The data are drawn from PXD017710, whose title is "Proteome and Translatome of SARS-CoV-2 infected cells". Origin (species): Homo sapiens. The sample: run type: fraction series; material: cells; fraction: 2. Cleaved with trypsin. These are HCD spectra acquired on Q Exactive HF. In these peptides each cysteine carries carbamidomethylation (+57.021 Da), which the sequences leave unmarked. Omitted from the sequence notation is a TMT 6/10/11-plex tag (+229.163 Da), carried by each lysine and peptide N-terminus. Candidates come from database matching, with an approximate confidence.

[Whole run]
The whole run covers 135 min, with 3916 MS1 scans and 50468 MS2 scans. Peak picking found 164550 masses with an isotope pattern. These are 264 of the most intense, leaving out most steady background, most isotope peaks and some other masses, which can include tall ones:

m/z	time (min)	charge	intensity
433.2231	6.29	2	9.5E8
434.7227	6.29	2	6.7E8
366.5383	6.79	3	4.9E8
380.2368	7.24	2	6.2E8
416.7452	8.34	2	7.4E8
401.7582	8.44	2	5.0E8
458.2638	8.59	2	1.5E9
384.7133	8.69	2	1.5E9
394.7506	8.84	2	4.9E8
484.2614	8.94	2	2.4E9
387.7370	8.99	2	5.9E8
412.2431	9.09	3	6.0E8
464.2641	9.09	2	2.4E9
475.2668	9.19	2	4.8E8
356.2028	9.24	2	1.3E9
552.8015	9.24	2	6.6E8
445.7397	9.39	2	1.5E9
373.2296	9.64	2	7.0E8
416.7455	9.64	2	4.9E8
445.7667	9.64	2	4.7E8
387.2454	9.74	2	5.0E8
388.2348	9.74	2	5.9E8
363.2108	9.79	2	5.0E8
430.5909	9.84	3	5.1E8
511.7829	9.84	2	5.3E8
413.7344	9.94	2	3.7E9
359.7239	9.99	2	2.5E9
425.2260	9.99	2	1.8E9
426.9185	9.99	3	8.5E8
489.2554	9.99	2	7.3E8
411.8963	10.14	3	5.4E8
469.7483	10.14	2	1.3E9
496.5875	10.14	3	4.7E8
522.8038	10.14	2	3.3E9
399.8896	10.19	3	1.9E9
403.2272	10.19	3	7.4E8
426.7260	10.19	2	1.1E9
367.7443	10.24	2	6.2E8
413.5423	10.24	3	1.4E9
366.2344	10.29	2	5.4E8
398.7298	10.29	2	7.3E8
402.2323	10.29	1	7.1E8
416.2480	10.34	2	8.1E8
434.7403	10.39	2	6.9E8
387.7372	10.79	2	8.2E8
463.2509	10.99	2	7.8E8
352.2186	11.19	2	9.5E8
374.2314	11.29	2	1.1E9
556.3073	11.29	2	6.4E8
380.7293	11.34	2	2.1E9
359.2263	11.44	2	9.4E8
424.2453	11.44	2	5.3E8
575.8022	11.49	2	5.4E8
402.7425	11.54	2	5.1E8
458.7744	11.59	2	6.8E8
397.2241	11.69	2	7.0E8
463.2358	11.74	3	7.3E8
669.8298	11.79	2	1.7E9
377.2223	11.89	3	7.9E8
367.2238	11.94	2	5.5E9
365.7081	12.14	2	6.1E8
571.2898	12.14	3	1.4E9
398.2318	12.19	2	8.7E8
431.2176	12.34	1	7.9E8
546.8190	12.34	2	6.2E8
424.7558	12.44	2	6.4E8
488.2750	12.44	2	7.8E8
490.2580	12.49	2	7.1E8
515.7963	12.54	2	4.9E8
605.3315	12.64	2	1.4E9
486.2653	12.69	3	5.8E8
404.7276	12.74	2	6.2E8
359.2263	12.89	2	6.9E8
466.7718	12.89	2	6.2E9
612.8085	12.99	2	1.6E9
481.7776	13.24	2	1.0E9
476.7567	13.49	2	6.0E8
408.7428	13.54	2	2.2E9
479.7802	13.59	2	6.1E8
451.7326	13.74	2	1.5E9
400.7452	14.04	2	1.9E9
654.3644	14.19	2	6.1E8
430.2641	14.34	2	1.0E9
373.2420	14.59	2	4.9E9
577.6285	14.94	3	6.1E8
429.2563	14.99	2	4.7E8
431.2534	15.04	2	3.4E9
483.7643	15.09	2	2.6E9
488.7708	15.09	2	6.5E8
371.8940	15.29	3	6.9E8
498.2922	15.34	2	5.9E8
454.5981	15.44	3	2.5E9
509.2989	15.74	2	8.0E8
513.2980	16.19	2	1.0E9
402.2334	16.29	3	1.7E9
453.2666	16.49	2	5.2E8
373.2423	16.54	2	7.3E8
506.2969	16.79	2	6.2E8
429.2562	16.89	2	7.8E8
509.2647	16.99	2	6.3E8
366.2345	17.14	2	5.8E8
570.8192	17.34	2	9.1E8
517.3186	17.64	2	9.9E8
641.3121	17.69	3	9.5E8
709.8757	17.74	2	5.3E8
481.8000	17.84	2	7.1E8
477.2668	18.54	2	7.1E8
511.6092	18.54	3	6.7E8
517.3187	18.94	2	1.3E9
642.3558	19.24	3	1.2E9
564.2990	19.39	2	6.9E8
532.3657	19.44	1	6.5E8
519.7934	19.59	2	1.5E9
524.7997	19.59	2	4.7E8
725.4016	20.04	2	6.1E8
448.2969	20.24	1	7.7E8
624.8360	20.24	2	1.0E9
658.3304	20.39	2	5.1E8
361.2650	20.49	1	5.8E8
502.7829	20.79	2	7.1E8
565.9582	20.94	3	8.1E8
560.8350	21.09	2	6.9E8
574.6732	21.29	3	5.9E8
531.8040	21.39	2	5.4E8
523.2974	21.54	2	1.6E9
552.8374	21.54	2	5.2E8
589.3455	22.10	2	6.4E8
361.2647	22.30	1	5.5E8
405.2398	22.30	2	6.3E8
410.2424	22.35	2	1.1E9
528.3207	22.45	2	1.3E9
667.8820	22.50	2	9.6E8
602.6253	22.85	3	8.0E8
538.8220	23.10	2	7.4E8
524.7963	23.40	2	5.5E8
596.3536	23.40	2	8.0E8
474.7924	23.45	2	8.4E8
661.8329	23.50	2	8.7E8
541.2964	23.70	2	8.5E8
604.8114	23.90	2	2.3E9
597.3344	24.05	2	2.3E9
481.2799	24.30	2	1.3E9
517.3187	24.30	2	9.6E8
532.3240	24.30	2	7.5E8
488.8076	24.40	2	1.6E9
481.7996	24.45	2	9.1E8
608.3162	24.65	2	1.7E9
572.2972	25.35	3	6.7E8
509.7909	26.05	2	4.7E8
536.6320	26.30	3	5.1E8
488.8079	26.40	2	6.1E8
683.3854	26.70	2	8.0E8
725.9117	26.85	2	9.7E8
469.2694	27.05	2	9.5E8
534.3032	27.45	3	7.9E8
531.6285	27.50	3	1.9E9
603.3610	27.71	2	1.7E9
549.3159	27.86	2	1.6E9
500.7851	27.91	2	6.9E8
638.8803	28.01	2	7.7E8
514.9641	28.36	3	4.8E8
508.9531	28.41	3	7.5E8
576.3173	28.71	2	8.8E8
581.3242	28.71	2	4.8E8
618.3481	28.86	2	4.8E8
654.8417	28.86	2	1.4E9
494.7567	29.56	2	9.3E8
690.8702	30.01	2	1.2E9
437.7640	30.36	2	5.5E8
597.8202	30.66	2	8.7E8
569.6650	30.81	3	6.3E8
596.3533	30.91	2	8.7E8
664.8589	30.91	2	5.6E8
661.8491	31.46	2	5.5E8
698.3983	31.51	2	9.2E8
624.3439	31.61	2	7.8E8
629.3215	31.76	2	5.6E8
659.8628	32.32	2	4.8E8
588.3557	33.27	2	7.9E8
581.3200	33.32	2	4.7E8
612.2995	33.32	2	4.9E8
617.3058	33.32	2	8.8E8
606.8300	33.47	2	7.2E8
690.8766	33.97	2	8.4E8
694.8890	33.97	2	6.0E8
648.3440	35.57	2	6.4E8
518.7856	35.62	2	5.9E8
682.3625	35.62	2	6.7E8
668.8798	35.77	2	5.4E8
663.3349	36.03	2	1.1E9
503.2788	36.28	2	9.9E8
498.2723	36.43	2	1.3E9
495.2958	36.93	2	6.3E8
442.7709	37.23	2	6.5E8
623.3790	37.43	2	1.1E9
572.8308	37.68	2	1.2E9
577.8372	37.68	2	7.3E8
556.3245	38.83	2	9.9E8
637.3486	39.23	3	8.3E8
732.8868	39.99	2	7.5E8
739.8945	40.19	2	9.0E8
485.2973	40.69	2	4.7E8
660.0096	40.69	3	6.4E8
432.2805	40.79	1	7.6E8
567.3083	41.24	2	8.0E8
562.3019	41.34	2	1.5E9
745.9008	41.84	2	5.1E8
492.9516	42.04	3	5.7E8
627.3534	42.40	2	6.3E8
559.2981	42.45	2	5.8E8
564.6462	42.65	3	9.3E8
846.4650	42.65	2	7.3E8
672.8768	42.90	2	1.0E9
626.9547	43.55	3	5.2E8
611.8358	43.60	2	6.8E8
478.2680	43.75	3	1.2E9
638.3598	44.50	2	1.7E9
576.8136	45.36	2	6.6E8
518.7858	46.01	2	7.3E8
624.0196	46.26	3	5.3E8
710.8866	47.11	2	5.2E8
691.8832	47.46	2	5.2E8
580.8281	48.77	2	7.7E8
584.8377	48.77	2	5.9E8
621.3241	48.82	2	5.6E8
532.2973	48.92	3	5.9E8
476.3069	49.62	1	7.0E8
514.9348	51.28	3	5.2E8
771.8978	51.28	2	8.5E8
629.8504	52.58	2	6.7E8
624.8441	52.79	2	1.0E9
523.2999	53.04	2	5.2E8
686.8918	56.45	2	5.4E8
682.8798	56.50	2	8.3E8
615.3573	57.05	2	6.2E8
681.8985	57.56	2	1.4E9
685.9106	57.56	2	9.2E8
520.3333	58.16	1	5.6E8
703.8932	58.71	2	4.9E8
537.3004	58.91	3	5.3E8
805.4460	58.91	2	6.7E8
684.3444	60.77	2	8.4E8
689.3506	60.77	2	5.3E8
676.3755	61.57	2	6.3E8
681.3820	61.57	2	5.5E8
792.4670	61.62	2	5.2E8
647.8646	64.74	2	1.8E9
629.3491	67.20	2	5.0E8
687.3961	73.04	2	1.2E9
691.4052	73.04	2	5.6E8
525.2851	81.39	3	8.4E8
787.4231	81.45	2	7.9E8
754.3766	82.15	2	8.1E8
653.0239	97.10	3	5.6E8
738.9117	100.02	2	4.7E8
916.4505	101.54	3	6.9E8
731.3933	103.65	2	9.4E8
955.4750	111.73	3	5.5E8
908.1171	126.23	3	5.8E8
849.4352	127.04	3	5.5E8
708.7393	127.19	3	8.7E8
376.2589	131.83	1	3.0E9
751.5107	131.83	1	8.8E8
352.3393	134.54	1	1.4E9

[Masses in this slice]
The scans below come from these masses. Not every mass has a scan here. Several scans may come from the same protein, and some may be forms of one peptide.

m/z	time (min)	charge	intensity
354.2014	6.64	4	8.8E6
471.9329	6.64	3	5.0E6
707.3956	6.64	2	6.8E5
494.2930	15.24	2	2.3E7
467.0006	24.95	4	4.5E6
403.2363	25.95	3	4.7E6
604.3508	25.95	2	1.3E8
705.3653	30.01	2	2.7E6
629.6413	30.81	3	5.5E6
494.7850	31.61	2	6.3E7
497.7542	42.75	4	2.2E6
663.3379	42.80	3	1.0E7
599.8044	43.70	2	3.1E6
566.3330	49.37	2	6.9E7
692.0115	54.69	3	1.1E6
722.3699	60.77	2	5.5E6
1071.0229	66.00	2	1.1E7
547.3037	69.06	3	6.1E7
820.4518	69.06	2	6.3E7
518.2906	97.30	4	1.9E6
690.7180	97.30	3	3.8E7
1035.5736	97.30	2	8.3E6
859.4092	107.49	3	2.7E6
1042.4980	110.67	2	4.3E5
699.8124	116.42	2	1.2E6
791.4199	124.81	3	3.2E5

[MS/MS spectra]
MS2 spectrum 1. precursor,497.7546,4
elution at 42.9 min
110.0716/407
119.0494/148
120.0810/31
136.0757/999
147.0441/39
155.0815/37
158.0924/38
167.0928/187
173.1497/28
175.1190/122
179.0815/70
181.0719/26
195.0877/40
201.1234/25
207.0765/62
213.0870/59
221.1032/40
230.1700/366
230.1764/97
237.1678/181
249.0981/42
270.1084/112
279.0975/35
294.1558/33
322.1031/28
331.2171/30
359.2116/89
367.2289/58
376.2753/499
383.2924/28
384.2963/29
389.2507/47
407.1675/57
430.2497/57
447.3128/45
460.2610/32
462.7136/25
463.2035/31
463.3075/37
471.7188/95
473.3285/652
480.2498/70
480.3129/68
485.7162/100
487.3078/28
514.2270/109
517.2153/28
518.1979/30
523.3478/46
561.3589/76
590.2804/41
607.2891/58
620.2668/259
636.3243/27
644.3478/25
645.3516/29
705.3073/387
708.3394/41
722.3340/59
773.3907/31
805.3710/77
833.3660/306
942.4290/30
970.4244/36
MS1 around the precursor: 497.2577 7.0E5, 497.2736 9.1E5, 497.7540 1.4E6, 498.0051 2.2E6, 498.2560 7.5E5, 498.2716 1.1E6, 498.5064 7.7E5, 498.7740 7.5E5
Peptide: EACDQHGPDLYPK - secure
Source protein: Oxygen-dependent coproporphyrinogen-III oxidase, mitochondrial (CPOX, P36551)
What each peak is: 136.0757 = imm. Y | 473.3285 = y2 | 376.2753 = y1 | 110.0716 = imm. H | 705.3073 = b4 | 230.1700 = intact tag | 833.3660 = b5 | 620.2668 = b9^2 | 167.0928 = int(HG-CO) | 237.1678 = y2^2 | 270.1084 = int(GPD) | 514.2270 = b7^2 | 485.7162 = b6^2 | 359.2116 = b1 | 805.3710 = a5 | 213.0870 = int(PD) | 407.1675 = int(HGPD) | 430.2497 = b2 | 590.2804 = b3 | 195.0877 = int(HG) | 155.0815 = int(GP) | 970.4244 = b6 | 942.4290 = a6 | 331.2171 = a1

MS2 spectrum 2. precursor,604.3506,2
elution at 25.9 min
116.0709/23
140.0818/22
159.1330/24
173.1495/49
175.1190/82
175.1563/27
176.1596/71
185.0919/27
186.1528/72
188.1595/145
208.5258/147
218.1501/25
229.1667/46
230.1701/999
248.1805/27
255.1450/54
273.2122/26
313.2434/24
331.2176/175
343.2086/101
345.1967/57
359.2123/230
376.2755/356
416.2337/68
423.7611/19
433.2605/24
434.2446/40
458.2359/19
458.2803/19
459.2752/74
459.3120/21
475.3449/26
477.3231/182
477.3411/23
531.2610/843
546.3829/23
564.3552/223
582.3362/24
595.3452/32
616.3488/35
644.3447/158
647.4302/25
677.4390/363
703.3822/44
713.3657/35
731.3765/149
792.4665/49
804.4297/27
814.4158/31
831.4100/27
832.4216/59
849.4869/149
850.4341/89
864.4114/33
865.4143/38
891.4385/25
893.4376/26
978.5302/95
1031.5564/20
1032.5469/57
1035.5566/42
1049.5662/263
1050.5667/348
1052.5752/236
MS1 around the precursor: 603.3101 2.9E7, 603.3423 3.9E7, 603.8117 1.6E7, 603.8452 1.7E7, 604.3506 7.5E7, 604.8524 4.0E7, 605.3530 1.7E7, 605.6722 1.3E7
Peptide: EGDLSTK - secure
Source protein: Protein-glutamine gamma-glutamyltransferase 2 (TGM2, P21980)
What each peak is: 230.1701 = intact tag | 531.2610 = b3 | 677.4390 = y4 | 376.2755 = y1 | 359.2123 = b1 | 564.3552 = y3 | 477.3231 = y2 | 331.2176 = a1 | 644.3447 = b4 | 849.4869 = y6 | 731.3765 = b5 | 416.2337 = b2 | 832.4216 = b6 | 792.4665 = y5 | 703.3822 = a5 | 713.3657 = b5-H2O | 616.3488 = a4 | 595.3452 = prec-H2O^2 | 814.4158 = b6-H2O | 804.4297 = a6 | 459.3120 = y2-H2O

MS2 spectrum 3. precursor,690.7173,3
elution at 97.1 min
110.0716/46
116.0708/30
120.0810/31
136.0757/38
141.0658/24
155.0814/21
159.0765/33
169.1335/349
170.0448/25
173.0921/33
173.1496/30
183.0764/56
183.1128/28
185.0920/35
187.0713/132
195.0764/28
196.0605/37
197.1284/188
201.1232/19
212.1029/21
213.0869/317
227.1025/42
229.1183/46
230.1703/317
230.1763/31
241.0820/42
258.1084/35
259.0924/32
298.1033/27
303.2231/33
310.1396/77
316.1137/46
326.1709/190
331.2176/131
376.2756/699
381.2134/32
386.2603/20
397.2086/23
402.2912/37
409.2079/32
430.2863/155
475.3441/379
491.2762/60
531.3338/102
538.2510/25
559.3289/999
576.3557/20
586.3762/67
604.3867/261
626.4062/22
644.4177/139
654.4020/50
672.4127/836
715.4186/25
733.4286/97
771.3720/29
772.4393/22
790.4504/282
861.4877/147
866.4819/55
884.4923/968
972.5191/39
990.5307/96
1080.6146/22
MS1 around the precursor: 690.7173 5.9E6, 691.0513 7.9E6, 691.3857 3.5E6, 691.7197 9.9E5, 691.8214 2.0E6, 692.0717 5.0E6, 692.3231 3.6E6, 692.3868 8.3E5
Peptide: TVEIPDPVEAGEEVK - secure
Source protein: Protein-glutamine gamma-glutamyltransferase 2 (TGM2, P21980)
What each peak is: 559.3289 = b3 | 884.4923 = b6 | 672.4127 = b4 | 376.2756 = y1 | 475.3441 = y2 | 169.1335 = int(PV-CO) | 213.0869 = int(PD) | 230.1703 = intact tag | 790.4504 = y5 | 604.3867 = y3 | 326.1709 = int(IPD) | 197.1284 = int(PV) | 430.2863 = b2 | 861.4877 = y6 | 644.4177 = a4 | 187.0713 = int(GE) | 331.2176 = b1 | 531.3338 = a3 | 733.4286 = y4 | 990.5307 = y7 | 310.1396 = int(PDP) | 586.3762 = y3-H2O | 866.4819 = b6-H2O | 654.4020 = b4-H2O | 316.1137 = int(GEE) | 229.1183 = int(VE) | 241.0820 = int(EE-H2O) | 972.5191 = y7-H2O | 402.2912 = a2 | 185.0920 = int(PD-CO) | 258.1084 = int(EAG) | 159.0765 = int(GE-CO) | 303.2231 = a1 | 409.2079 = int(PDPV) | 259.0924 = int(EE) | 298.1033 = int(GEE-H2O) | 715.4186 = y4-H2O | 538.2510 = int(PDPVE) | 397.2086 = int(PVEA) | 1080.6146 = b8 | 772.4393 = y5-H2O | 201.1232 = int(VE-CO)

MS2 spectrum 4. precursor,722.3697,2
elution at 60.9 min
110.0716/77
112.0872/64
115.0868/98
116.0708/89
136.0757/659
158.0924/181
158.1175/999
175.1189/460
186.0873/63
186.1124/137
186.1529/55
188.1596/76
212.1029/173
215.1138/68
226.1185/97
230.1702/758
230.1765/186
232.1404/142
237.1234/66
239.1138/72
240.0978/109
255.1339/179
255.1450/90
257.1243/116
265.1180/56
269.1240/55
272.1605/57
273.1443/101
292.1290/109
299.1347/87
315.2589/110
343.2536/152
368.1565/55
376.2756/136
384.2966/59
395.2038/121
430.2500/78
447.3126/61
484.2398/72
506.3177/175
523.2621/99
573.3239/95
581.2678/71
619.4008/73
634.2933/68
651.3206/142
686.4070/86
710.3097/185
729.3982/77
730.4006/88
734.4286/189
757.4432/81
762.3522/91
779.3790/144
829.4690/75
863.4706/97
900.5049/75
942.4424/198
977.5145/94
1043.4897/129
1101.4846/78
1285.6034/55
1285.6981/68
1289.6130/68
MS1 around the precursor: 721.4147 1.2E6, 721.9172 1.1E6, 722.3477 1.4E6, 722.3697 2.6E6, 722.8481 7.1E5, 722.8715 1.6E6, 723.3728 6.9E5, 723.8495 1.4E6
Peptide: IYLDENYER - secure
Source protein: Integral membrane protein 2C (ITM2C, Q9NQX7)
What each peak is: 230.1702 = intact tag | 136.0757 = imm. Y | 175.1189 = y1 | 734.4286 = b4 | 710.3097 = y5 | 158.0924 = y1-NH3 | 506.3177 = b2 | 343.2536 = b1 | 315.2589 = a1 | 863.4706 = b5 | 977.5145 = b6 | 1101.4846 = y8 | 619.4008 = b3 | 581.2678 = y4 | 112.0872 = imm. R-NH3

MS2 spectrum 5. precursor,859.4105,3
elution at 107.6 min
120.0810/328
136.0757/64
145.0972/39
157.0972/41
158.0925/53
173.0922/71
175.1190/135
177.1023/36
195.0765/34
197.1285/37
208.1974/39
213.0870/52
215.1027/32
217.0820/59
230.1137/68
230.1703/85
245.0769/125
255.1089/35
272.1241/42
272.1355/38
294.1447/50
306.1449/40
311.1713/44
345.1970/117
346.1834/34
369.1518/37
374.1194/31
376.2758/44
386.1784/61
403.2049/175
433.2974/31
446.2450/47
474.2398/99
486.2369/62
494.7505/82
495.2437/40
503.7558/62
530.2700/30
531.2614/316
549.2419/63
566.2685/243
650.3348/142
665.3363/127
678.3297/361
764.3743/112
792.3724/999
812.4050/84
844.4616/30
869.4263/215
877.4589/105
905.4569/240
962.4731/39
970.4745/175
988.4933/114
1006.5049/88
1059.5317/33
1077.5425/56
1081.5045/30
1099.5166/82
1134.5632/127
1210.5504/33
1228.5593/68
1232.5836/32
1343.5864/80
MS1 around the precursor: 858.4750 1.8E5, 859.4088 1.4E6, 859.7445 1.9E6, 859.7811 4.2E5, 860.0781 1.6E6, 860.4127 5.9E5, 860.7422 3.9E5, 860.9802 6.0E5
Peptide: DEGFNITAGVDEETGFVYGGNR - secure
Source protein: Glycogen debranching enzyme (AGL, P35573)
What each peak is: 792.3724 = b5 | 678.3297 = b4 | 120.0810 = imm. F | 531.2614 = b3 | 566.2685 = y5 | 905.4569 = b6 | 869.4263 = y8 | 403.2049 = y4 | 970.4745 = y9 | 650.3348 = a4 | 175.1190 = y1 | 665.3363 = y6 | 1134.5632 = b9 | 245.0769 = int(DE) | 345.1970 = b1 | 988.4933 = b7-H2O | 764.3743 = a5 | 877.4589 = a6 | 474.2398 = b2 | 1006.5049 = b7 | 230.1703 = intact tag | 812.4050 = y7 | 1099.5166 = y10 | 1343.5864 = y12 | 173.0922 = int(TA) | 230.1137 = int(TAG) | 1228.5593 = y11 | 136.0757 = imm. Y | 549.2419 = y5-NH3 | 386.1784 = y4-NH3 | 217.0820 = int(DE-CO) | 1077.5425 = b8 | 158.0925 = y1-NH3 | 446.2450 = a2 | 272.1241 = int(GVD) | 157.0972 = int(GV) | 306.1449 = int(TGF) | 145.0972 = int(TA-CO) | 272.1355 = y2-NH3 | 346.1834 = y3 | 1210.5504 = y11-H2O | 1059.5317 = b8-H2O | 215.1027 = int(VD) | 374.1194 = int(DEE) | 1081.5045 = y10-H2O

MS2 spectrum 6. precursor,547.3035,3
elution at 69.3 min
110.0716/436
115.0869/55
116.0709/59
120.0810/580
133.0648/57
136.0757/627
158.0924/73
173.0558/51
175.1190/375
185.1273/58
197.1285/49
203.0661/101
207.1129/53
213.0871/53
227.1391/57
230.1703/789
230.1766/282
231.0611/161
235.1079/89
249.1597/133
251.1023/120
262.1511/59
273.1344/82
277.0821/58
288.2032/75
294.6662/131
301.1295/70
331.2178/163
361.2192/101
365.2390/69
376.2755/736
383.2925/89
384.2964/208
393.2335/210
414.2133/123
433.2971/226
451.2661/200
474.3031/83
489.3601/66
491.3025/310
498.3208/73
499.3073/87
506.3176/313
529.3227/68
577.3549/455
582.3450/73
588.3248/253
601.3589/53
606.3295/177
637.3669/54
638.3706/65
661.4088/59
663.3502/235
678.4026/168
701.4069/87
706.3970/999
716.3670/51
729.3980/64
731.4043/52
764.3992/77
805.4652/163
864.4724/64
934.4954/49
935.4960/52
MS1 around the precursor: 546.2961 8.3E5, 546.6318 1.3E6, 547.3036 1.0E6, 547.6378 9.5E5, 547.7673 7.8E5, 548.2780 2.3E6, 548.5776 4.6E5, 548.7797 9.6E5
Peptide: YLAEVATGDDK - secure
Source protein: 14-3-3 protein sigma (SFN, P31947)
What each peak is: 706.3970 = b4 | 230.1703 = intact tag | 376.2755 = y1 | 136.0757 = imm. Y | 577.3549 = b3 | 506.3176 = b2 | 491.3025 = y2 | 588.3248 = y3-H2O | 663.3502 = y4 | 393.2335 = b1 | 606.3295 = y3 | 678.4026 = a4 | 805.4652 = b5 | 231.0611 = int(DD) | 294.6662 = y3-H2O^2 | 203.0661 = int(DD-CO) | 764.3992 = y5 | 365.2390 = a1 | 185.1273 = int(LA) | 935.4960 = y7 iso1 | 173.0558 = int(GD) | 934.4954 = y7

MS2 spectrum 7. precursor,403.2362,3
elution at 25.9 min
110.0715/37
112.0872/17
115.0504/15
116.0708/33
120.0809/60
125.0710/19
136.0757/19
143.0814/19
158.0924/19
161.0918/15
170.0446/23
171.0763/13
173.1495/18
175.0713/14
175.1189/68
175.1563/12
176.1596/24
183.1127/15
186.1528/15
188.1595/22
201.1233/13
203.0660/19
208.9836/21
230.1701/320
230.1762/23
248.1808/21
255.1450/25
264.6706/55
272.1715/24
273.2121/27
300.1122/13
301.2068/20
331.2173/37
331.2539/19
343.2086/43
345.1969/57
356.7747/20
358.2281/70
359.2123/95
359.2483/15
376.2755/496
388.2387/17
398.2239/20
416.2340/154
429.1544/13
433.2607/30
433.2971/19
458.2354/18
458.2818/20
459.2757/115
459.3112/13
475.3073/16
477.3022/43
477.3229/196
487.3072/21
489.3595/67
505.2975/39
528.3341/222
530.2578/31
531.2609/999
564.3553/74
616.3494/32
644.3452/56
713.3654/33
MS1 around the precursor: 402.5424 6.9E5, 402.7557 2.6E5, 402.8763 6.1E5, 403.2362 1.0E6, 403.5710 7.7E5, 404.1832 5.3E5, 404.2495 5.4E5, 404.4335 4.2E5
The same neutral mass as scan 2, in a different charge state and at about the same time. Shared peaks include scan 2's b1, b2, b3, b4, y1, y2 and y3.
Peptide: EGDLSTK - secure
Source protein: Protein-glutamine gamma-glutamyltransferase 2 (TGM2, P21980)
What each peak is: 531.2609 = b3 | 376.2755 = y1 | 230.1701 = intact tag | 477.3229 = y2 | 416.2340 = b2 | 359.2123 = b1 | 564.3553 = y3 | 644.3452 = b4 | 331.2173 = a1 | 713.3654 = b5-H2O | 616.3494 = a4 | 398.2239 = b2-H2O | 388.2387 = a2 | 359.2483 = y1-NH3 | 183.1127 = int(LS-H2O) | 459.3112 = y2-H2O | 201.1233 = int(LS)

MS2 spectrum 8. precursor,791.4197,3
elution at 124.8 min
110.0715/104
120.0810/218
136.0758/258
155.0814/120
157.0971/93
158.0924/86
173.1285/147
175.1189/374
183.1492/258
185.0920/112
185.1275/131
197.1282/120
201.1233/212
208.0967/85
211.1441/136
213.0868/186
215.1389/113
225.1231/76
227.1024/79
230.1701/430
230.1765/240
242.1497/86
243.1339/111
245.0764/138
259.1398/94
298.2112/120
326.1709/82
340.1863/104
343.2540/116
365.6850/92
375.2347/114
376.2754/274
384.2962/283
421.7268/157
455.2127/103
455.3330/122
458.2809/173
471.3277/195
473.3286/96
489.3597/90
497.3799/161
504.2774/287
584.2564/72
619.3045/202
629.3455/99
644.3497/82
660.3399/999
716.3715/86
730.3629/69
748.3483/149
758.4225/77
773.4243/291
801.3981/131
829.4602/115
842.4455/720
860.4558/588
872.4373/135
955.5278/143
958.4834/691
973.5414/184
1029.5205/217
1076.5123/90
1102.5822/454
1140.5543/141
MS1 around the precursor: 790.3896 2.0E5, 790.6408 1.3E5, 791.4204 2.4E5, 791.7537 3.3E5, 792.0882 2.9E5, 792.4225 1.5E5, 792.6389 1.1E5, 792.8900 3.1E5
Peptide: LDSDISLEIQAPLEDEVTR - secure
Source protein: [Pyruvate dehydrogenase [acetyl-transferring]]-phosphatase 2, mitochondrial (PDP2, Q9P2J9)
What each peak is: 660.3399 = b4 | 842.4455 = b6-H2O | 958.4834 = y8 | 860.4558 = b6 | 1102.5822 = b8 | 230.1701 = intact tag | 175.1189 = y1 | 773.4243 = b5 | 504.2774 = y4 | 183.1492 = int(PL-CO) | 1029.5205 = y9 | 201.1233 = int(IS) | 619.3045 = y5 | 973.5414 = b7 | 458.2809 = b2 | 748.3483 = y6 | 173.1285 = int(IS-CO) | 955.5278 = b7-H2O | 1140.5543 = y10-NH3 | 245.0764 = int(ED) | 211.1441 = int(PL) | 343.2540 = b1 | 375.2347 = y3 | 215.1389 = int(LE-CO) | 243.1339 = int(LE) | 340.1863 = int(PLE) | 455.2127 = int(PLED) | 259.1398 = y2-NH3 | 158.0924 = y1-NH3 | 242.1497 = int(IQ) | 225.1231 = int(LE-H2O) | 584.2564 = int(PLEDE)

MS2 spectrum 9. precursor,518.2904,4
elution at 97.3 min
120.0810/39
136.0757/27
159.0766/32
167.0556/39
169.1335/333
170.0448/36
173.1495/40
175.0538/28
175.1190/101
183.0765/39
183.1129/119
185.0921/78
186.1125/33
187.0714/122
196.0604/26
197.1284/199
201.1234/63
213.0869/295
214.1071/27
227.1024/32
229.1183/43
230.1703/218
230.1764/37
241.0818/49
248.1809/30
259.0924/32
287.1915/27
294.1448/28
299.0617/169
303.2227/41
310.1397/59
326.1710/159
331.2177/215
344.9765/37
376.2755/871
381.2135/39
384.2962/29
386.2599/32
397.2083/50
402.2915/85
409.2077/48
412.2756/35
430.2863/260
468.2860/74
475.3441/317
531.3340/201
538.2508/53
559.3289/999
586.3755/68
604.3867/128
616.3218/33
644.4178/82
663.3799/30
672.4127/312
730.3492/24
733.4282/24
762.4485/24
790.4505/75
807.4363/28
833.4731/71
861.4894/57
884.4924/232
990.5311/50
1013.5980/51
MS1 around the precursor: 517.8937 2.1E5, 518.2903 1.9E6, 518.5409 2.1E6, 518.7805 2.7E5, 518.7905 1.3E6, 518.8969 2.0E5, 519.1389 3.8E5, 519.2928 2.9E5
The same neutral mass as scan 3, at another charge and at about the same time. Recurring here: scan 3's b6, y1, y2, y3, y4, y5, y6 and y7.
Peptide: TVEIPDPVEAGEEVK - secure
Source protein: Protein-glutamine gamma-glutamyltransferase 2 (TGM2, P21980)
What each peak is: 559.3289 = b3 | 376.2755 = y1 | 169.1335 = int(PV-CO) | 475.3441 = y2 | 672.4127 = b4 | 213.0869 = int(PD) | 430.2863 = b2 | 884.4924 = b6 | 230.1703 = intact tag | 331.2177 = b1 | 531.3340 = a3 | 197.1284 = int(PV) | 326.1710 = int(IPD) | 604.3867 = y3 | 187.0714 = int(GE) | 402.2915 = a2 | 644.4178 = a4 | 185.0921 = int(PD-CO) | 790.4505 = y5 | 586.3755 = y3-H2O | 201.1234 = int(VE-CO) | 310.1397 = int(PDP) | 861.4894 = y6 | 538.2508 = int(PDPVE) | 990.5311 = y7 | 397.2083 = int(PVEA) | 241.0818 = int(EE-H2O) | 409.2077 = int(PDPV) | 229.1183 = int(VE) | 303.2227 = a1 | 412.2756 = b2-H2O | 259.0924 = int(EE) | 159.0766 = int(GE-CO) | 733.4282 = y4

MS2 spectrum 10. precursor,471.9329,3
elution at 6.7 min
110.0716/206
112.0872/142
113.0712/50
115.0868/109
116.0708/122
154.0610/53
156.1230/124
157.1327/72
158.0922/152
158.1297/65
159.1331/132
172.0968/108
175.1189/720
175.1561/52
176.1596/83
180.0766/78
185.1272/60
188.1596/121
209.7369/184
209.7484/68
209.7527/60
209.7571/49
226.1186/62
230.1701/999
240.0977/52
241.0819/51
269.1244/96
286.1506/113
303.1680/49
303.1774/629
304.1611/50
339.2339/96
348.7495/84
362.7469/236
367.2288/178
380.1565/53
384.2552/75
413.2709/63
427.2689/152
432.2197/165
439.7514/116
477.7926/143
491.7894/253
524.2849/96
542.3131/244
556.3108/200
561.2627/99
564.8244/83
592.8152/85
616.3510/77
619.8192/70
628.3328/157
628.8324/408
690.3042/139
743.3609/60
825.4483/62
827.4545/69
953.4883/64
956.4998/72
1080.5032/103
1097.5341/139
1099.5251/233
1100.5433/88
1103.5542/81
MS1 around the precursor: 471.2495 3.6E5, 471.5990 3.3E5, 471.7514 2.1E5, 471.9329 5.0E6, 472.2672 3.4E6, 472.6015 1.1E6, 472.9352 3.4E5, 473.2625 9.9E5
Peptide: HKEEEQR - secure
Source protein: Optic atrophy 3 protein (OPA3, Q9H6K4)
What each peak is: 230.1701 = intact tag | 175.1189 = y1 | 303.1774 = y2 | 491.7894 = b4^2 | 362.7469 = b2^2 | 110.0716 = imm. H | 556.3108 = b5^2 | 367.2288 = b1 | 432.2197 = y3 | 158.0922 = y1-NH3 | 427.2689 = b3^2 | 112.0872 = imm. R-NH3 | 690.3042 = y5 | 286.1506 = y2-NH3 | 561.2627 = y4 | 339.2339 = a1 | 524.2849 = y6^2 | 616.3510 = int(KEE)

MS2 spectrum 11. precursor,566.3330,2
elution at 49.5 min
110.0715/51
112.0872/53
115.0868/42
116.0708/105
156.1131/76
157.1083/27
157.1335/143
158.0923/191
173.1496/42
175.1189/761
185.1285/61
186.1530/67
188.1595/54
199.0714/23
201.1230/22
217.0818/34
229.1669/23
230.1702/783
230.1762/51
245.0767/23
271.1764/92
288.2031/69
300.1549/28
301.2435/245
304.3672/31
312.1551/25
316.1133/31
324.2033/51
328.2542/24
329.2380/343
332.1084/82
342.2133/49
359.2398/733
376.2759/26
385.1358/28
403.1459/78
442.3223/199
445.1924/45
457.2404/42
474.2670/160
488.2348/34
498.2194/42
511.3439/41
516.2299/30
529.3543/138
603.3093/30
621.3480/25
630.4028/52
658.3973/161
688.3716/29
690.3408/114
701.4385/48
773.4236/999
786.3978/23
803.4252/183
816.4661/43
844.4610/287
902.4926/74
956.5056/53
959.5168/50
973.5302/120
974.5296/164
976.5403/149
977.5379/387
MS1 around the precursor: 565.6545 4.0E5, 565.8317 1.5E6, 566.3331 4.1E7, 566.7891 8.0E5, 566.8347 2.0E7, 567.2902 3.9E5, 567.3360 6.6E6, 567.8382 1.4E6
Peptide: VLSEDAIR - secure
Source protein: Thymidylate kinase (DTYMK, P23919)
What each peak is: 773.4236 = b5 | 230.1702 = intact tag | 175.1189 = y1 | 359.2398 = y3 | 329.2380 = b1 | 844.4610 = b6 | 301.2435 = a1 | 442.3223 = b2 | 158.0923 = y1-NH3 | 803.4252 = y7 | 658.3973 = b4 | 474.2670 = y4 | 157.1335 = int(AI-CO) | 529.3543 = b3 | 690.3408 = y6 | 271.1764 = y2-NH3 | 332.1084 = int(SED) | 403.1459 = int(SEDA) | 288.2031 = y2 | 185.1285 = int(AI) | 112.0872 = imm. R-NH3 | 630.4028 = a4 | 342.2133 = y3-NH3 | 445.1924 = int(LSED) | 816.4661 = a6 | 457.2404 = y4-NH3 | 511.3439 = b3-H2O | 217.0818 = int(SE) | 316.1133 = int(EDA) | 603.3093 = y5 | 300.1549 = int(DAI) | 157.1083 = y1-H2O | 199.0714 = int(SE-H2O) | 245.0767 = int(ED) | 786.3978 = y7-NH3 | 201.1230 = int(LS)

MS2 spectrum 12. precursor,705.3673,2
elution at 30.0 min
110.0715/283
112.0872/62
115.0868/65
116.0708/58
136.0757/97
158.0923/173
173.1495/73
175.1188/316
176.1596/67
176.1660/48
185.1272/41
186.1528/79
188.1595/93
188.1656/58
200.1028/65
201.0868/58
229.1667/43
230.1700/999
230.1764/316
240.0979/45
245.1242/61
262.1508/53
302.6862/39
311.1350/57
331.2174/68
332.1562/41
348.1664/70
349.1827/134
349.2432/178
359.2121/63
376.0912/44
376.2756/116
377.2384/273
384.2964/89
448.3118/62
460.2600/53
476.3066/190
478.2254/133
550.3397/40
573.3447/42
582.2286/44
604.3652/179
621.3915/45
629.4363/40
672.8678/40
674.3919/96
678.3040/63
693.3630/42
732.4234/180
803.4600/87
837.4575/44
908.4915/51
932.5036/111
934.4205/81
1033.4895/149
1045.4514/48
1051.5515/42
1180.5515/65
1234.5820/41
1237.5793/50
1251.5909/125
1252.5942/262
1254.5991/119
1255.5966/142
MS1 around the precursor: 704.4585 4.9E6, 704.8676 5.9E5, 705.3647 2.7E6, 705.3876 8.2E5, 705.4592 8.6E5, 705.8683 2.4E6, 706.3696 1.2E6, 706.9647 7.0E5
Peptide: FVQQAEESSR - secure
Source protein: Peroxisomal membrane protein PEX13 (PEX13, Q92968)
What each peak is: 230.1700 = intact tag | 175.1188 = y1 | 377.2384 = b1 | 476.3066 = b2 | 732.4234 = b4 | 604.3652 = b3 | 349.2432 = a1 | 158.0923 = y1-NH3 | 1033.4895 = y9 | 349.1827 = y3 | 478.2254 = y4 | 932.5036 = b6 | 803.4600 = b5 | 934.4205 = y8 | 678.3040 = y6 | 448.3118 = a2 | 112.0872 = imm. R-NH3 | 245.1242 = y2-NH3 | 262.1508 = y2 | 332.1562 = y3-NH3

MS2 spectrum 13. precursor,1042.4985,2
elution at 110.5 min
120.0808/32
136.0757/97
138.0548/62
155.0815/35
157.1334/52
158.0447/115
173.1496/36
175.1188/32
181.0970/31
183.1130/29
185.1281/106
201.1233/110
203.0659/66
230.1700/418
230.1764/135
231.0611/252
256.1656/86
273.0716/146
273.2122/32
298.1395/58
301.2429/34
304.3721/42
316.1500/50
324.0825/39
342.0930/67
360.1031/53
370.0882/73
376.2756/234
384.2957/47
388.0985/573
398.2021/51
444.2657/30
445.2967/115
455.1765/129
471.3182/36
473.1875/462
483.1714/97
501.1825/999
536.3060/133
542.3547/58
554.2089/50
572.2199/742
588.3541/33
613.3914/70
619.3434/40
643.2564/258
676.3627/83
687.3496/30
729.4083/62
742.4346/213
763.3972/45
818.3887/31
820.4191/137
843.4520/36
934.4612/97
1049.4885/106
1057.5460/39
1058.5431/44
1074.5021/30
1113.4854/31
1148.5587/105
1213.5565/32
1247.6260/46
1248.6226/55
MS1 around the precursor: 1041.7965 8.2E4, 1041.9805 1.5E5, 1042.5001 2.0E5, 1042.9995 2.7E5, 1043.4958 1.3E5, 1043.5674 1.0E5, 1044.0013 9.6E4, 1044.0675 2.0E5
Peptide: no confident match

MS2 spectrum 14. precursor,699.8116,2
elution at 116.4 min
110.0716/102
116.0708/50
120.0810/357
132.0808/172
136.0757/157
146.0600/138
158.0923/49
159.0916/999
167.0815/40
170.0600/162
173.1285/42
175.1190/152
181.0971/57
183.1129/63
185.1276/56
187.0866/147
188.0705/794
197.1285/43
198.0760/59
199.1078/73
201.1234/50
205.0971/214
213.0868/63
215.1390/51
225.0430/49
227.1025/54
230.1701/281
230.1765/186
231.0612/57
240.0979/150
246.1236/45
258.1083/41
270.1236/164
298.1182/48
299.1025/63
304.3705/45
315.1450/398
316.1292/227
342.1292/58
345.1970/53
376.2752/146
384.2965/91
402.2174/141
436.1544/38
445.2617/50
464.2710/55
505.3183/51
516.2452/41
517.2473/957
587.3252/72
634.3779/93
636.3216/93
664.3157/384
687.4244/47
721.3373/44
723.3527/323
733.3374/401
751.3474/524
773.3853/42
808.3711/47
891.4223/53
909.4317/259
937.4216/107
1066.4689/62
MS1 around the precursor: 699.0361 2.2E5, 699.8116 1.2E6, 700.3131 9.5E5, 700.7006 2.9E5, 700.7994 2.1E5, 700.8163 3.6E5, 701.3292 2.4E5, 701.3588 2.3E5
Peptide: GDDFSWEQW - secure
Source protein: Leptin receptor gene-related protein (LEPROT, O15243)
What each peak is: 159.0916 = imm. W | 517.2473 = b3 | 751.3474 = b5 | 733.3374 = b5-H2O | 315.1450 = y2-H2O | 664.3157 = b4 | 120.0810 = imm. F | 723.3527 = a5 | 230.1701 = intact tag | 909.4317 = a6 | 316.1292 = y2-NH3 | 205.0971 = y1 | 240.0979 = int(EQ-H2O) | 187.0866 = y1-H2O | 402.2174 = b2 | 937.4216 = b6 | 636.3216 = a4 | 1066.4689 = b7 | 231.0612 = int(DD) | 258.1083 = int(EQ)

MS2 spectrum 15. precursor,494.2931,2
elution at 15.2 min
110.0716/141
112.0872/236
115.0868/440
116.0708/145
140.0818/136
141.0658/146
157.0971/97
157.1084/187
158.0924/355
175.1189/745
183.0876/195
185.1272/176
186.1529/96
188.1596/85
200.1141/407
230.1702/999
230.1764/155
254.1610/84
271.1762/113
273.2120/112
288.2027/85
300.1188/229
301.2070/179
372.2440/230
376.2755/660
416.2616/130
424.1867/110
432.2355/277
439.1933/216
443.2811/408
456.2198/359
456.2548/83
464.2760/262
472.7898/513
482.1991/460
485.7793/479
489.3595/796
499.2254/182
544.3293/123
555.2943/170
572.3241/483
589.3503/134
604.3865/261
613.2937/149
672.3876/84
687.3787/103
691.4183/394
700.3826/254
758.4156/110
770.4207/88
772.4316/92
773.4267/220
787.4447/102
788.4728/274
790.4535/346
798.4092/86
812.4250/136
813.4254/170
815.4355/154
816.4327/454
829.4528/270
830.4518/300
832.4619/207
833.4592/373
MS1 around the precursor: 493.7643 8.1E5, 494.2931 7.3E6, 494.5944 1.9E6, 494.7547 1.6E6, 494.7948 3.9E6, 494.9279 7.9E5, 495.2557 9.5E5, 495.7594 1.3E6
Peptide: AAAEQLR - secure
Source protein: Galactosylgalactosylxylosylprotein 3-beta-glucuronosyltransferase 3 (B3GAT3, O94766)
What each peak is: 230.1702 = intact tag | 175.1189 = y1 | 572.3241 = b4 | 485.7793 = prec-NH3^2 | 443.2811 = b3 | 158.0924 = y1-NH3 | 700.3826 = b5 | 112.0872 = imm. R-NH3 | 372.2440 = b2 | 157.1084 = y1-H2O | 301.2070 = b1 | 416.2616 = y3 | 544.3293 = a4 | 271.1762 = y2-NH3 | 273.2120 = a1 | 687.3787 = y6 | 288.2027 = y2 | 672.3876 = a5

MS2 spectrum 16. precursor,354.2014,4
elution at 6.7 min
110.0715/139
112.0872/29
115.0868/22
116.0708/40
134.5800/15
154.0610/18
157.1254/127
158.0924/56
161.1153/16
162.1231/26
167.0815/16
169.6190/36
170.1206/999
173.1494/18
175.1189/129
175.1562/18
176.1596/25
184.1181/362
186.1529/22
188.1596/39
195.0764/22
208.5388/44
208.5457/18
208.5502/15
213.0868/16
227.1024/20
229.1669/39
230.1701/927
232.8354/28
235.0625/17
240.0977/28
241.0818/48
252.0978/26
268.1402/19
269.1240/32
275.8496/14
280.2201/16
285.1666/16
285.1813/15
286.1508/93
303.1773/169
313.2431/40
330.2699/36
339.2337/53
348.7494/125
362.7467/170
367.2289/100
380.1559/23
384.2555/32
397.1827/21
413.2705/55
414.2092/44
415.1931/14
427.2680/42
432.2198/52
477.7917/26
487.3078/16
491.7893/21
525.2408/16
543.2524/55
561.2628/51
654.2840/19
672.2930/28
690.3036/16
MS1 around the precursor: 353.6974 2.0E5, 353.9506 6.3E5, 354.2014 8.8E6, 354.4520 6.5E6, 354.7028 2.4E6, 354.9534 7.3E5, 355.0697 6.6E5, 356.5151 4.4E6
Same neutral mass as scan 10, in a different charge state and at about the same time. Shared peaks include scan 10's b2^2, b3^2, b4^2, y1, y2, y3, y4 and y5.
Peptide: HKEEEQR - secure
Source protein: Optic atrophy 3 protein (OPA3, Q9H6K4)
What each peak is: 230.1701 = intact tag | 184.1181 = b1^2 | 362.7467 = b2^2 | 303.1773 = y2 | 110.0715 = imm. H | 175.1189 = y1 | 367.2289 = b1 | 286.1508 = y2-NH3 | 158.0924 = y1-NH3 | 543.2524 = y4-H2O | 339.2337 = a1 | 432.2198 = y3 | 561.2628 = y4 | 414.2092 = y3-H2O | 427.2680 = b3^2 | 112.0872 = imm. R-NH3 | 672.2930 = y5-H2O | 491.7893 = b4^2 | 285.1666 = y2-H2O | 690.3036 = y5 | 285.1813 = b3^3 | 415.1931 = y3-NH3

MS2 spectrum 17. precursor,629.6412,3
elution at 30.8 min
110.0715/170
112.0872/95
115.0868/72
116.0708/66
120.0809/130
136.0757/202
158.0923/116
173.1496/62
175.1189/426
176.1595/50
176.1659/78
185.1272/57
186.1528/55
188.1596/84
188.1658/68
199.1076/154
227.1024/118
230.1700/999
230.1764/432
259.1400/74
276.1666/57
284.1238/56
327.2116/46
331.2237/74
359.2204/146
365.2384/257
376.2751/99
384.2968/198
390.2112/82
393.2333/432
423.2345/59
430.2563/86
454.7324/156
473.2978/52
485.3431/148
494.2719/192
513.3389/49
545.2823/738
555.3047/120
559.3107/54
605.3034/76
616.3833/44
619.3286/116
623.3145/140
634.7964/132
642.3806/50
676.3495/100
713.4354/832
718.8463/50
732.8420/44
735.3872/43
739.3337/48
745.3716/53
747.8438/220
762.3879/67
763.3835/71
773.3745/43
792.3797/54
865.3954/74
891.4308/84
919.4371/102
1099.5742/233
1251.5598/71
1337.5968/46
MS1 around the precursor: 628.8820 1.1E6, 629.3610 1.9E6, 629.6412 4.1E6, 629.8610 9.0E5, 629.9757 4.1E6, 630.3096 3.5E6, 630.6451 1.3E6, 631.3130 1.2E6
Peptide: YPEGSSEEREAFTR - secure
Source protein: Protein-glutamine gamma-glutamyltransferase 2 (TGM2, P21980)
What each peak is: 230.1700 = intact tag | 393.2333 = b1 | 175.1189 = y1 | 365.2384 = a1 | 747.8438 = y13^2 | 136.0757 = imm. Y | 494.2719 = y4 | 454.7324 = y7^2 | 623.3145 = y5 | 634.7964 = y11^2 | 120.0809 = imm. F | 158.0923 = y1-NH3 | 619.3286 = b3 | 676.3495 = b4 | 112.0872 = imm. R-NH3 | 891.4308 = y7-NH3 | 390.2112 = y6^2 | 605.3034 = y5-H2O | 259.1400 = y2-NH3 | 1251.5598 = y11-NH3 | 763.3835 = b5 | 762.3879 = y6-NH3 | 423.2345 = y3 | 276.1666 = y2 | 284.1238 = int(PEG) | 745.3716 = b5-H2O | 739.3337 = y13-NH3^2 | 732.8420 = b11^2 | 735.3872 = a5

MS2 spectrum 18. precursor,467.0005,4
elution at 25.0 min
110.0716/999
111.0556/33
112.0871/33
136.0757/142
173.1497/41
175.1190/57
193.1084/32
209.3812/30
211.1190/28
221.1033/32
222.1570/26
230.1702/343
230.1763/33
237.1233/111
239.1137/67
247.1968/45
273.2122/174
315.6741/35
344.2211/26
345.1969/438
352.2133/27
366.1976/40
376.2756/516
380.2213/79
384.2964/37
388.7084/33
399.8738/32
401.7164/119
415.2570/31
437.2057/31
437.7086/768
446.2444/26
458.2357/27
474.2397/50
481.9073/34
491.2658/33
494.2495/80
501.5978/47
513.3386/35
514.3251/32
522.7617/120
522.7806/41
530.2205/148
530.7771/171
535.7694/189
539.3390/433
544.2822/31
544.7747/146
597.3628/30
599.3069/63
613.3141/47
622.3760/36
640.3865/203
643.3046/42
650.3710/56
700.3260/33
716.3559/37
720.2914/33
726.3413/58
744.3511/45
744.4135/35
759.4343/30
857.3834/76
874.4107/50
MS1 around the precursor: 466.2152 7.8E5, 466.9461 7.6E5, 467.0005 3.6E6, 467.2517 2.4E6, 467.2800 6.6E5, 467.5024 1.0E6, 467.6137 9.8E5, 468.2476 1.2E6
Peptide: DEREDITHTYK - secure
Source protein: Protein-glutamine gamma-glutamyltransferase 2 (TGM2, P21980)
What each peak is: 110.0716 = imm. H | 437.7086 = b5^2 | 376.2756 = y1 | 345.1969 = b1 | 539.3390 = y2 | 230.1702 = intact tag | 640.3865 = y3 | 535.7694 = b7-H2O^2 | 530.2205 = int(ERED) | 544.7747 = b7^2 | 136.0757 = imm. Y | 494.2495 = b6^2 | 380.2213 = y4-H2O^2 | 857.3834 = b5-NH3 | 239.1137 = int(TH) | 474.2397 = b2 | 874.4107 = b5 | 622.3760 = y3-H2O | 315.6741 = b3^2 | 112.0871 = imm. R-NH3 | 221.1033 = int(TH-H2O) | 759.4343 = y4-H2O | 211.1190 = int(TH-CO) | 446.2444 = a2

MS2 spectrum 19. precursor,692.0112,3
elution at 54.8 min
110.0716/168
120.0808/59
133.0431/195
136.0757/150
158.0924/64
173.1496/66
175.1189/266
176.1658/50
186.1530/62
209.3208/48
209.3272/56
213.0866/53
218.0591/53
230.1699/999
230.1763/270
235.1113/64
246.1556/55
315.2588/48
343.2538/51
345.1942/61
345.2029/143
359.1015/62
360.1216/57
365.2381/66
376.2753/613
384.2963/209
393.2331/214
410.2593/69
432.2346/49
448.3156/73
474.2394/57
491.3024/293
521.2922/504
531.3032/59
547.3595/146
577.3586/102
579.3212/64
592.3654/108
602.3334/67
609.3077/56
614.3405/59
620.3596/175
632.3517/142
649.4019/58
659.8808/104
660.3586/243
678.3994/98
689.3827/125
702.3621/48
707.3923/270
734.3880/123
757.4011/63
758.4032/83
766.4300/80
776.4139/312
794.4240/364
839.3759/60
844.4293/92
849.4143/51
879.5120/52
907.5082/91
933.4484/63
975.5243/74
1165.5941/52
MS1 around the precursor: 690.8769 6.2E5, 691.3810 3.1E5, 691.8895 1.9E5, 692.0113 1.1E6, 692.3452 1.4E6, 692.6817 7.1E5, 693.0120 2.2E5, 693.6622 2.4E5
Peptide: YQVSSLCGTDNEDK - secure
Source protein: Zinc finger MYM-type protein 2 (ZMYM2, Q9UBW7)
What each peak is: 230.1699 = intact tag | 376.2753 = y1 | 521.2922 = b2 | 794.4240 = b5 | 776.4139 = b5-H2O | 491.3024 = y2 | 707.3923 = b4 | 393.2331 = b1 | 133.0431 = imm. C(cam) | 620.3596 = b3 | 136.0757 = imm. Y | 689.3827 = b4-H2O | 734.3880 = y4 | 592.3654 = a3 | 907.5082 = b6 | 766.4300 = a5 | 602.3334 = y3-H2O | 365.2381 = a1 | 246.1556 = y2^2 | 218.0591 = int(CG) | 879.5120 = a6 | 849.4143 = y5

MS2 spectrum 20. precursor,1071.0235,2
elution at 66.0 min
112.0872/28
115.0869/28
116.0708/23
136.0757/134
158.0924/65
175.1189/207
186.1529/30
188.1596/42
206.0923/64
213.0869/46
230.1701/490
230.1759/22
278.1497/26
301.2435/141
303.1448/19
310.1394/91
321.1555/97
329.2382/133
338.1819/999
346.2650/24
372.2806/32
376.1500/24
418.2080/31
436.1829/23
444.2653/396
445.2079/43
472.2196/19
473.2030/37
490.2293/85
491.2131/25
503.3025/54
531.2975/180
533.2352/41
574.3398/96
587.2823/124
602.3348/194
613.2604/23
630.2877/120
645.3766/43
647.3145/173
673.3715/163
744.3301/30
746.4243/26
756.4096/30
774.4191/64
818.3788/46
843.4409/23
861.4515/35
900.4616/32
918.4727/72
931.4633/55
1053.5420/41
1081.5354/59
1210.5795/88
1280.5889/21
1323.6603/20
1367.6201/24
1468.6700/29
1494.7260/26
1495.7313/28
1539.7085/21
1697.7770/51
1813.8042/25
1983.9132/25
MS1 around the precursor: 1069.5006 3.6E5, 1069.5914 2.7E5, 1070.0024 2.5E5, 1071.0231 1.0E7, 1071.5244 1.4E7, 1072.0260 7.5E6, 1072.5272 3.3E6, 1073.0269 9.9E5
Peptide: VDSAATSGYEIGNPPDYR - secure
Source protein: Low molecular weight phosphotyrosine protein phosphatase (ACP1, P24666)
What each peak is: 338.1819 = y2 | 230.1701 = intact tag | 444.2653 = b2 | 175.1189 = y1 | 602.3348 = b4 | 531.2975 = b3 | 647.3145 = y5 | 673.3715 = b5 | 301.2435 = a1 | 136.0757 = imm. Y | 329.2382 = b1 | 630.2877 = y5-NH3 | 321.1555 = y2-NH3 | 574.3398 = a4 | 310.1394 = int(PPD) | 1210.5795 = b10 | 918.4727 = b8 | 158.0924 = y1-NH3 | 774.4191 = b6 | 1081.5354 = b9 | 931.4633 = y8 | 503.3025 = a3 | 1697.7770 = y16 | 213.0869 = int(PD) | 818.3788 = y7 | 645.3766 = a5 | 533.2352 = y4-NH3 | 1053.5420 = a9 | 473.2030 = int(PPDY) | 861.4515 = b7 | 900.4616 = b8-H2O | 756.4096 = b6-H2O | 744.3301 = y6-NH3 | 1468.6700 = y13 | 1495.7313 = b13 iso1 | 112.0872 = imm. R-NH3 | 1494.7260 = b13 | 746.4243 = a6 | 376.1500 = int(PDY) | 1367.6201 = y12 | 436.1829 = y3-NH3 | 843.4409 = b7-H2O | 1280.5889 = y11 | 1539.7085 = y14 | 1323.6603 = b11

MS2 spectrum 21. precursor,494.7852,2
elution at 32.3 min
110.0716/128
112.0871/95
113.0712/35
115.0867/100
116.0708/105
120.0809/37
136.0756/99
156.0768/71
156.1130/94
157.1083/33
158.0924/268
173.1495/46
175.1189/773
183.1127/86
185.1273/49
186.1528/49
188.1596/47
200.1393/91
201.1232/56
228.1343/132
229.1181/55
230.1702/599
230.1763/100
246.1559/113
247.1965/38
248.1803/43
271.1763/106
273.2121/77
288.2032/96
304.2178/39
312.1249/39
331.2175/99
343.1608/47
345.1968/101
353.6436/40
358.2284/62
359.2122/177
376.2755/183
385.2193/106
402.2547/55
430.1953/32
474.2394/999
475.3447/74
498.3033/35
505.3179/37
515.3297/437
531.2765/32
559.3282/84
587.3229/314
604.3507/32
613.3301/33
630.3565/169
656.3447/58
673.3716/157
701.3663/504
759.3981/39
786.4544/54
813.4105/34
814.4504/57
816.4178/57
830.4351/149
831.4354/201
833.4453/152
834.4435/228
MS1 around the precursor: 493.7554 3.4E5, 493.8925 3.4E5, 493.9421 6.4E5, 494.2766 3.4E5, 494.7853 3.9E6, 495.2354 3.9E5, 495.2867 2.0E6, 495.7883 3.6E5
Peptide: EDGVALR - favoured
Source protein: Transcription factor 4 (TCF4, P15884), if the peptide is right
What each peak is: 474.2394 = b2 | 175.1189 = y1 | 230.1702 = intact tag | 701.3663 = b5 | 515.3297 = y5 | 158.0924 = y1-NH3 | 359.2122 = b1 | 630.3565 = y6 | 673.3716 = a5 | 228.1343 = int(GVA) | 271.1763 = y2-NH3 | 331.2175 = a1 | 288.2032 = y2 | 112.0871 = imm. R-NH3 | 814.4504 = b6 | 786.4544 = a6 | 185.1273 = int(AL) | 343.1608 = int(DGVA) | 498.3033 = y5-NH3 | 613.3301 = y6-NH3 | 157.1083 = y1-H2O

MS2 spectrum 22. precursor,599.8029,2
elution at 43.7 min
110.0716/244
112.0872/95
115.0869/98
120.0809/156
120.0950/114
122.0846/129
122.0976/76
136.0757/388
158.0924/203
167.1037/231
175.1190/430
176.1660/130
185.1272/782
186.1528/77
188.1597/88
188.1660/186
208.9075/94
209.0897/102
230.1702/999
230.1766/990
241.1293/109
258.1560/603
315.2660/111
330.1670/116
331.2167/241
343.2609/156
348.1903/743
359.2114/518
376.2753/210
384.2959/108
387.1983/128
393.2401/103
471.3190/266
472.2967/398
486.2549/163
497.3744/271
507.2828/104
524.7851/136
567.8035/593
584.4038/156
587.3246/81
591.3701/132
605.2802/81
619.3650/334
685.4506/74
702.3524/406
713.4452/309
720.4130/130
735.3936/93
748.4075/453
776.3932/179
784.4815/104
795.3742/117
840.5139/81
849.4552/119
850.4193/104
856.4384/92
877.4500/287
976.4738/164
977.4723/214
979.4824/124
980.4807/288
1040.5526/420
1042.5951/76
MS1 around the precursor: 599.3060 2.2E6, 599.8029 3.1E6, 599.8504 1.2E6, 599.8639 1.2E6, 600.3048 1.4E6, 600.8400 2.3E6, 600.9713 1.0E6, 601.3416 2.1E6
Peptide: ELFEEM[Oxidation]R - secure
Source protein: Galactosylgalactosylxylosylprotein 3-beta-glucuronosyltransferase 3 (B3GAT3, O94766) (or a close relative)
What each peak is: 230.1702 = intact tag | 258.1560 = y2-CH4SO | 567.8035 = prec-CH4SO^2 | 359.2114 = b1 | 748.4075 = b4 | 175.1190 = y1 | 472.2967 = b2 | 619.3650 = b3 | 877.4500 = b5 | 331.2167 = a1 | 158.0924 = y1-NH3 | 776.3932 = y6-CH4SO | 120.0809 = imm. F | 591.3701 = a3 | 720.4130 = a4 | 387.1983 = y3-CH4SO | 849.4552 = a5 | 112.0872 = imm. R-NH3

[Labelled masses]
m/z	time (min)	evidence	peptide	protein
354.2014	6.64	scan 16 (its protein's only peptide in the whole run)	HKEEEQR	OPA3 (rests on one peptide)
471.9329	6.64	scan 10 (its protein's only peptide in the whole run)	HKEEEQR	OPA3 (rests on one peptide)
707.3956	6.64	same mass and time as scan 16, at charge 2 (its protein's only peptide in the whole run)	HKEEEQR	OPA3 (rests on one peptide)
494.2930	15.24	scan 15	AAAEQLR	B3GAT3
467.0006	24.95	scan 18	DEREDITHTYK	TGM2
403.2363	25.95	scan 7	EGDLSTK	TGM2
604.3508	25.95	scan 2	EGDLSTK	TGM2
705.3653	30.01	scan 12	FVQQAEESSR	PEX13
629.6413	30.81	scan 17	YPEGSSEEREAFTR	TGM2
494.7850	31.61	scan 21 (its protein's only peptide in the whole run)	EDGVALR (uncertain)	TCF4, if the peptide is right (rests on one peptide)
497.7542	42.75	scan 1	EACDQHGPDLYPK	CPOX
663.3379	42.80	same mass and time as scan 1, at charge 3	EACDQHGPDLYPK	CPOX
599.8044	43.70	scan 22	ELFEEM[Oxidation]R	B3GAT3 (or a close relative)
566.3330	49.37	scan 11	VLSEDAIR	DTYMK
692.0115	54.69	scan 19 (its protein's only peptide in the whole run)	YQVSSLCGTDNEDK	ZMYM2 (rests on one peptide)
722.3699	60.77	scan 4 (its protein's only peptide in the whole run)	IYLDENYER	ITM2C (rests on one peptide)
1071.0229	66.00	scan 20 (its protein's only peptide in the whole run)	VDSAATSGYEIGNPPDYR	ACP1 (rests on one peptide)
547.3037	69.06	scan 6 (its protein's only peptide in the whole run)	YLAEVATGDDK	SFN (rests on one peptide)
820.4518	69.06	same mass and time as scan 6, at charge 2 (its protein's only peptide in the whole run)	YLAEVATGDDK	SFN (rests on one peptide)
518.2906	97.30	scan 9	TVEIPDPVEAGEEVK	TGM2
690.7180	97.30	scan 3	TVEIPDPVEAGEEVK	TGM2
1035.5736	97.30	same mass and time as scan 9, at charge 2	TVEIPDPVEAGEEVK	TGM2
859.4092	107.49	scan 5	DEGFNITAGVDEETGFVYGGNR	AGL
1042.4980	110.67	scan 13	no label	-
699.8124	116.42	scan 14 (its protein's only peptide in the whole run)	GDDFSWEQW	LEPROT (rests on one peptide)
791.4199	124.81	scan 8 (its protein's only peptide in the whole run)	LDSDISLEIQAPLEDEVTR	PDP2 (rests on one peptide)

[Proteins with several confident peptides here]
- Scans 2, 3, 7, 9, 17 and 18: 4 peptides of Protein-glutamine gamma-glutamyltransferase 2 (TGM2, P21980). These scans cover residues 381-387, 434-458 and 635-649 of its 687 residues.
- Scans 15 and 22: 2 peptides of Galactosylgalactosylxylosylprotein 3-beta-glucuronosyltransferase 3 (B3GAT3, O94766). These scans cover residues 39-45 and 202-208 of its 335 residues. 1 of the peptides could also come from a close relative.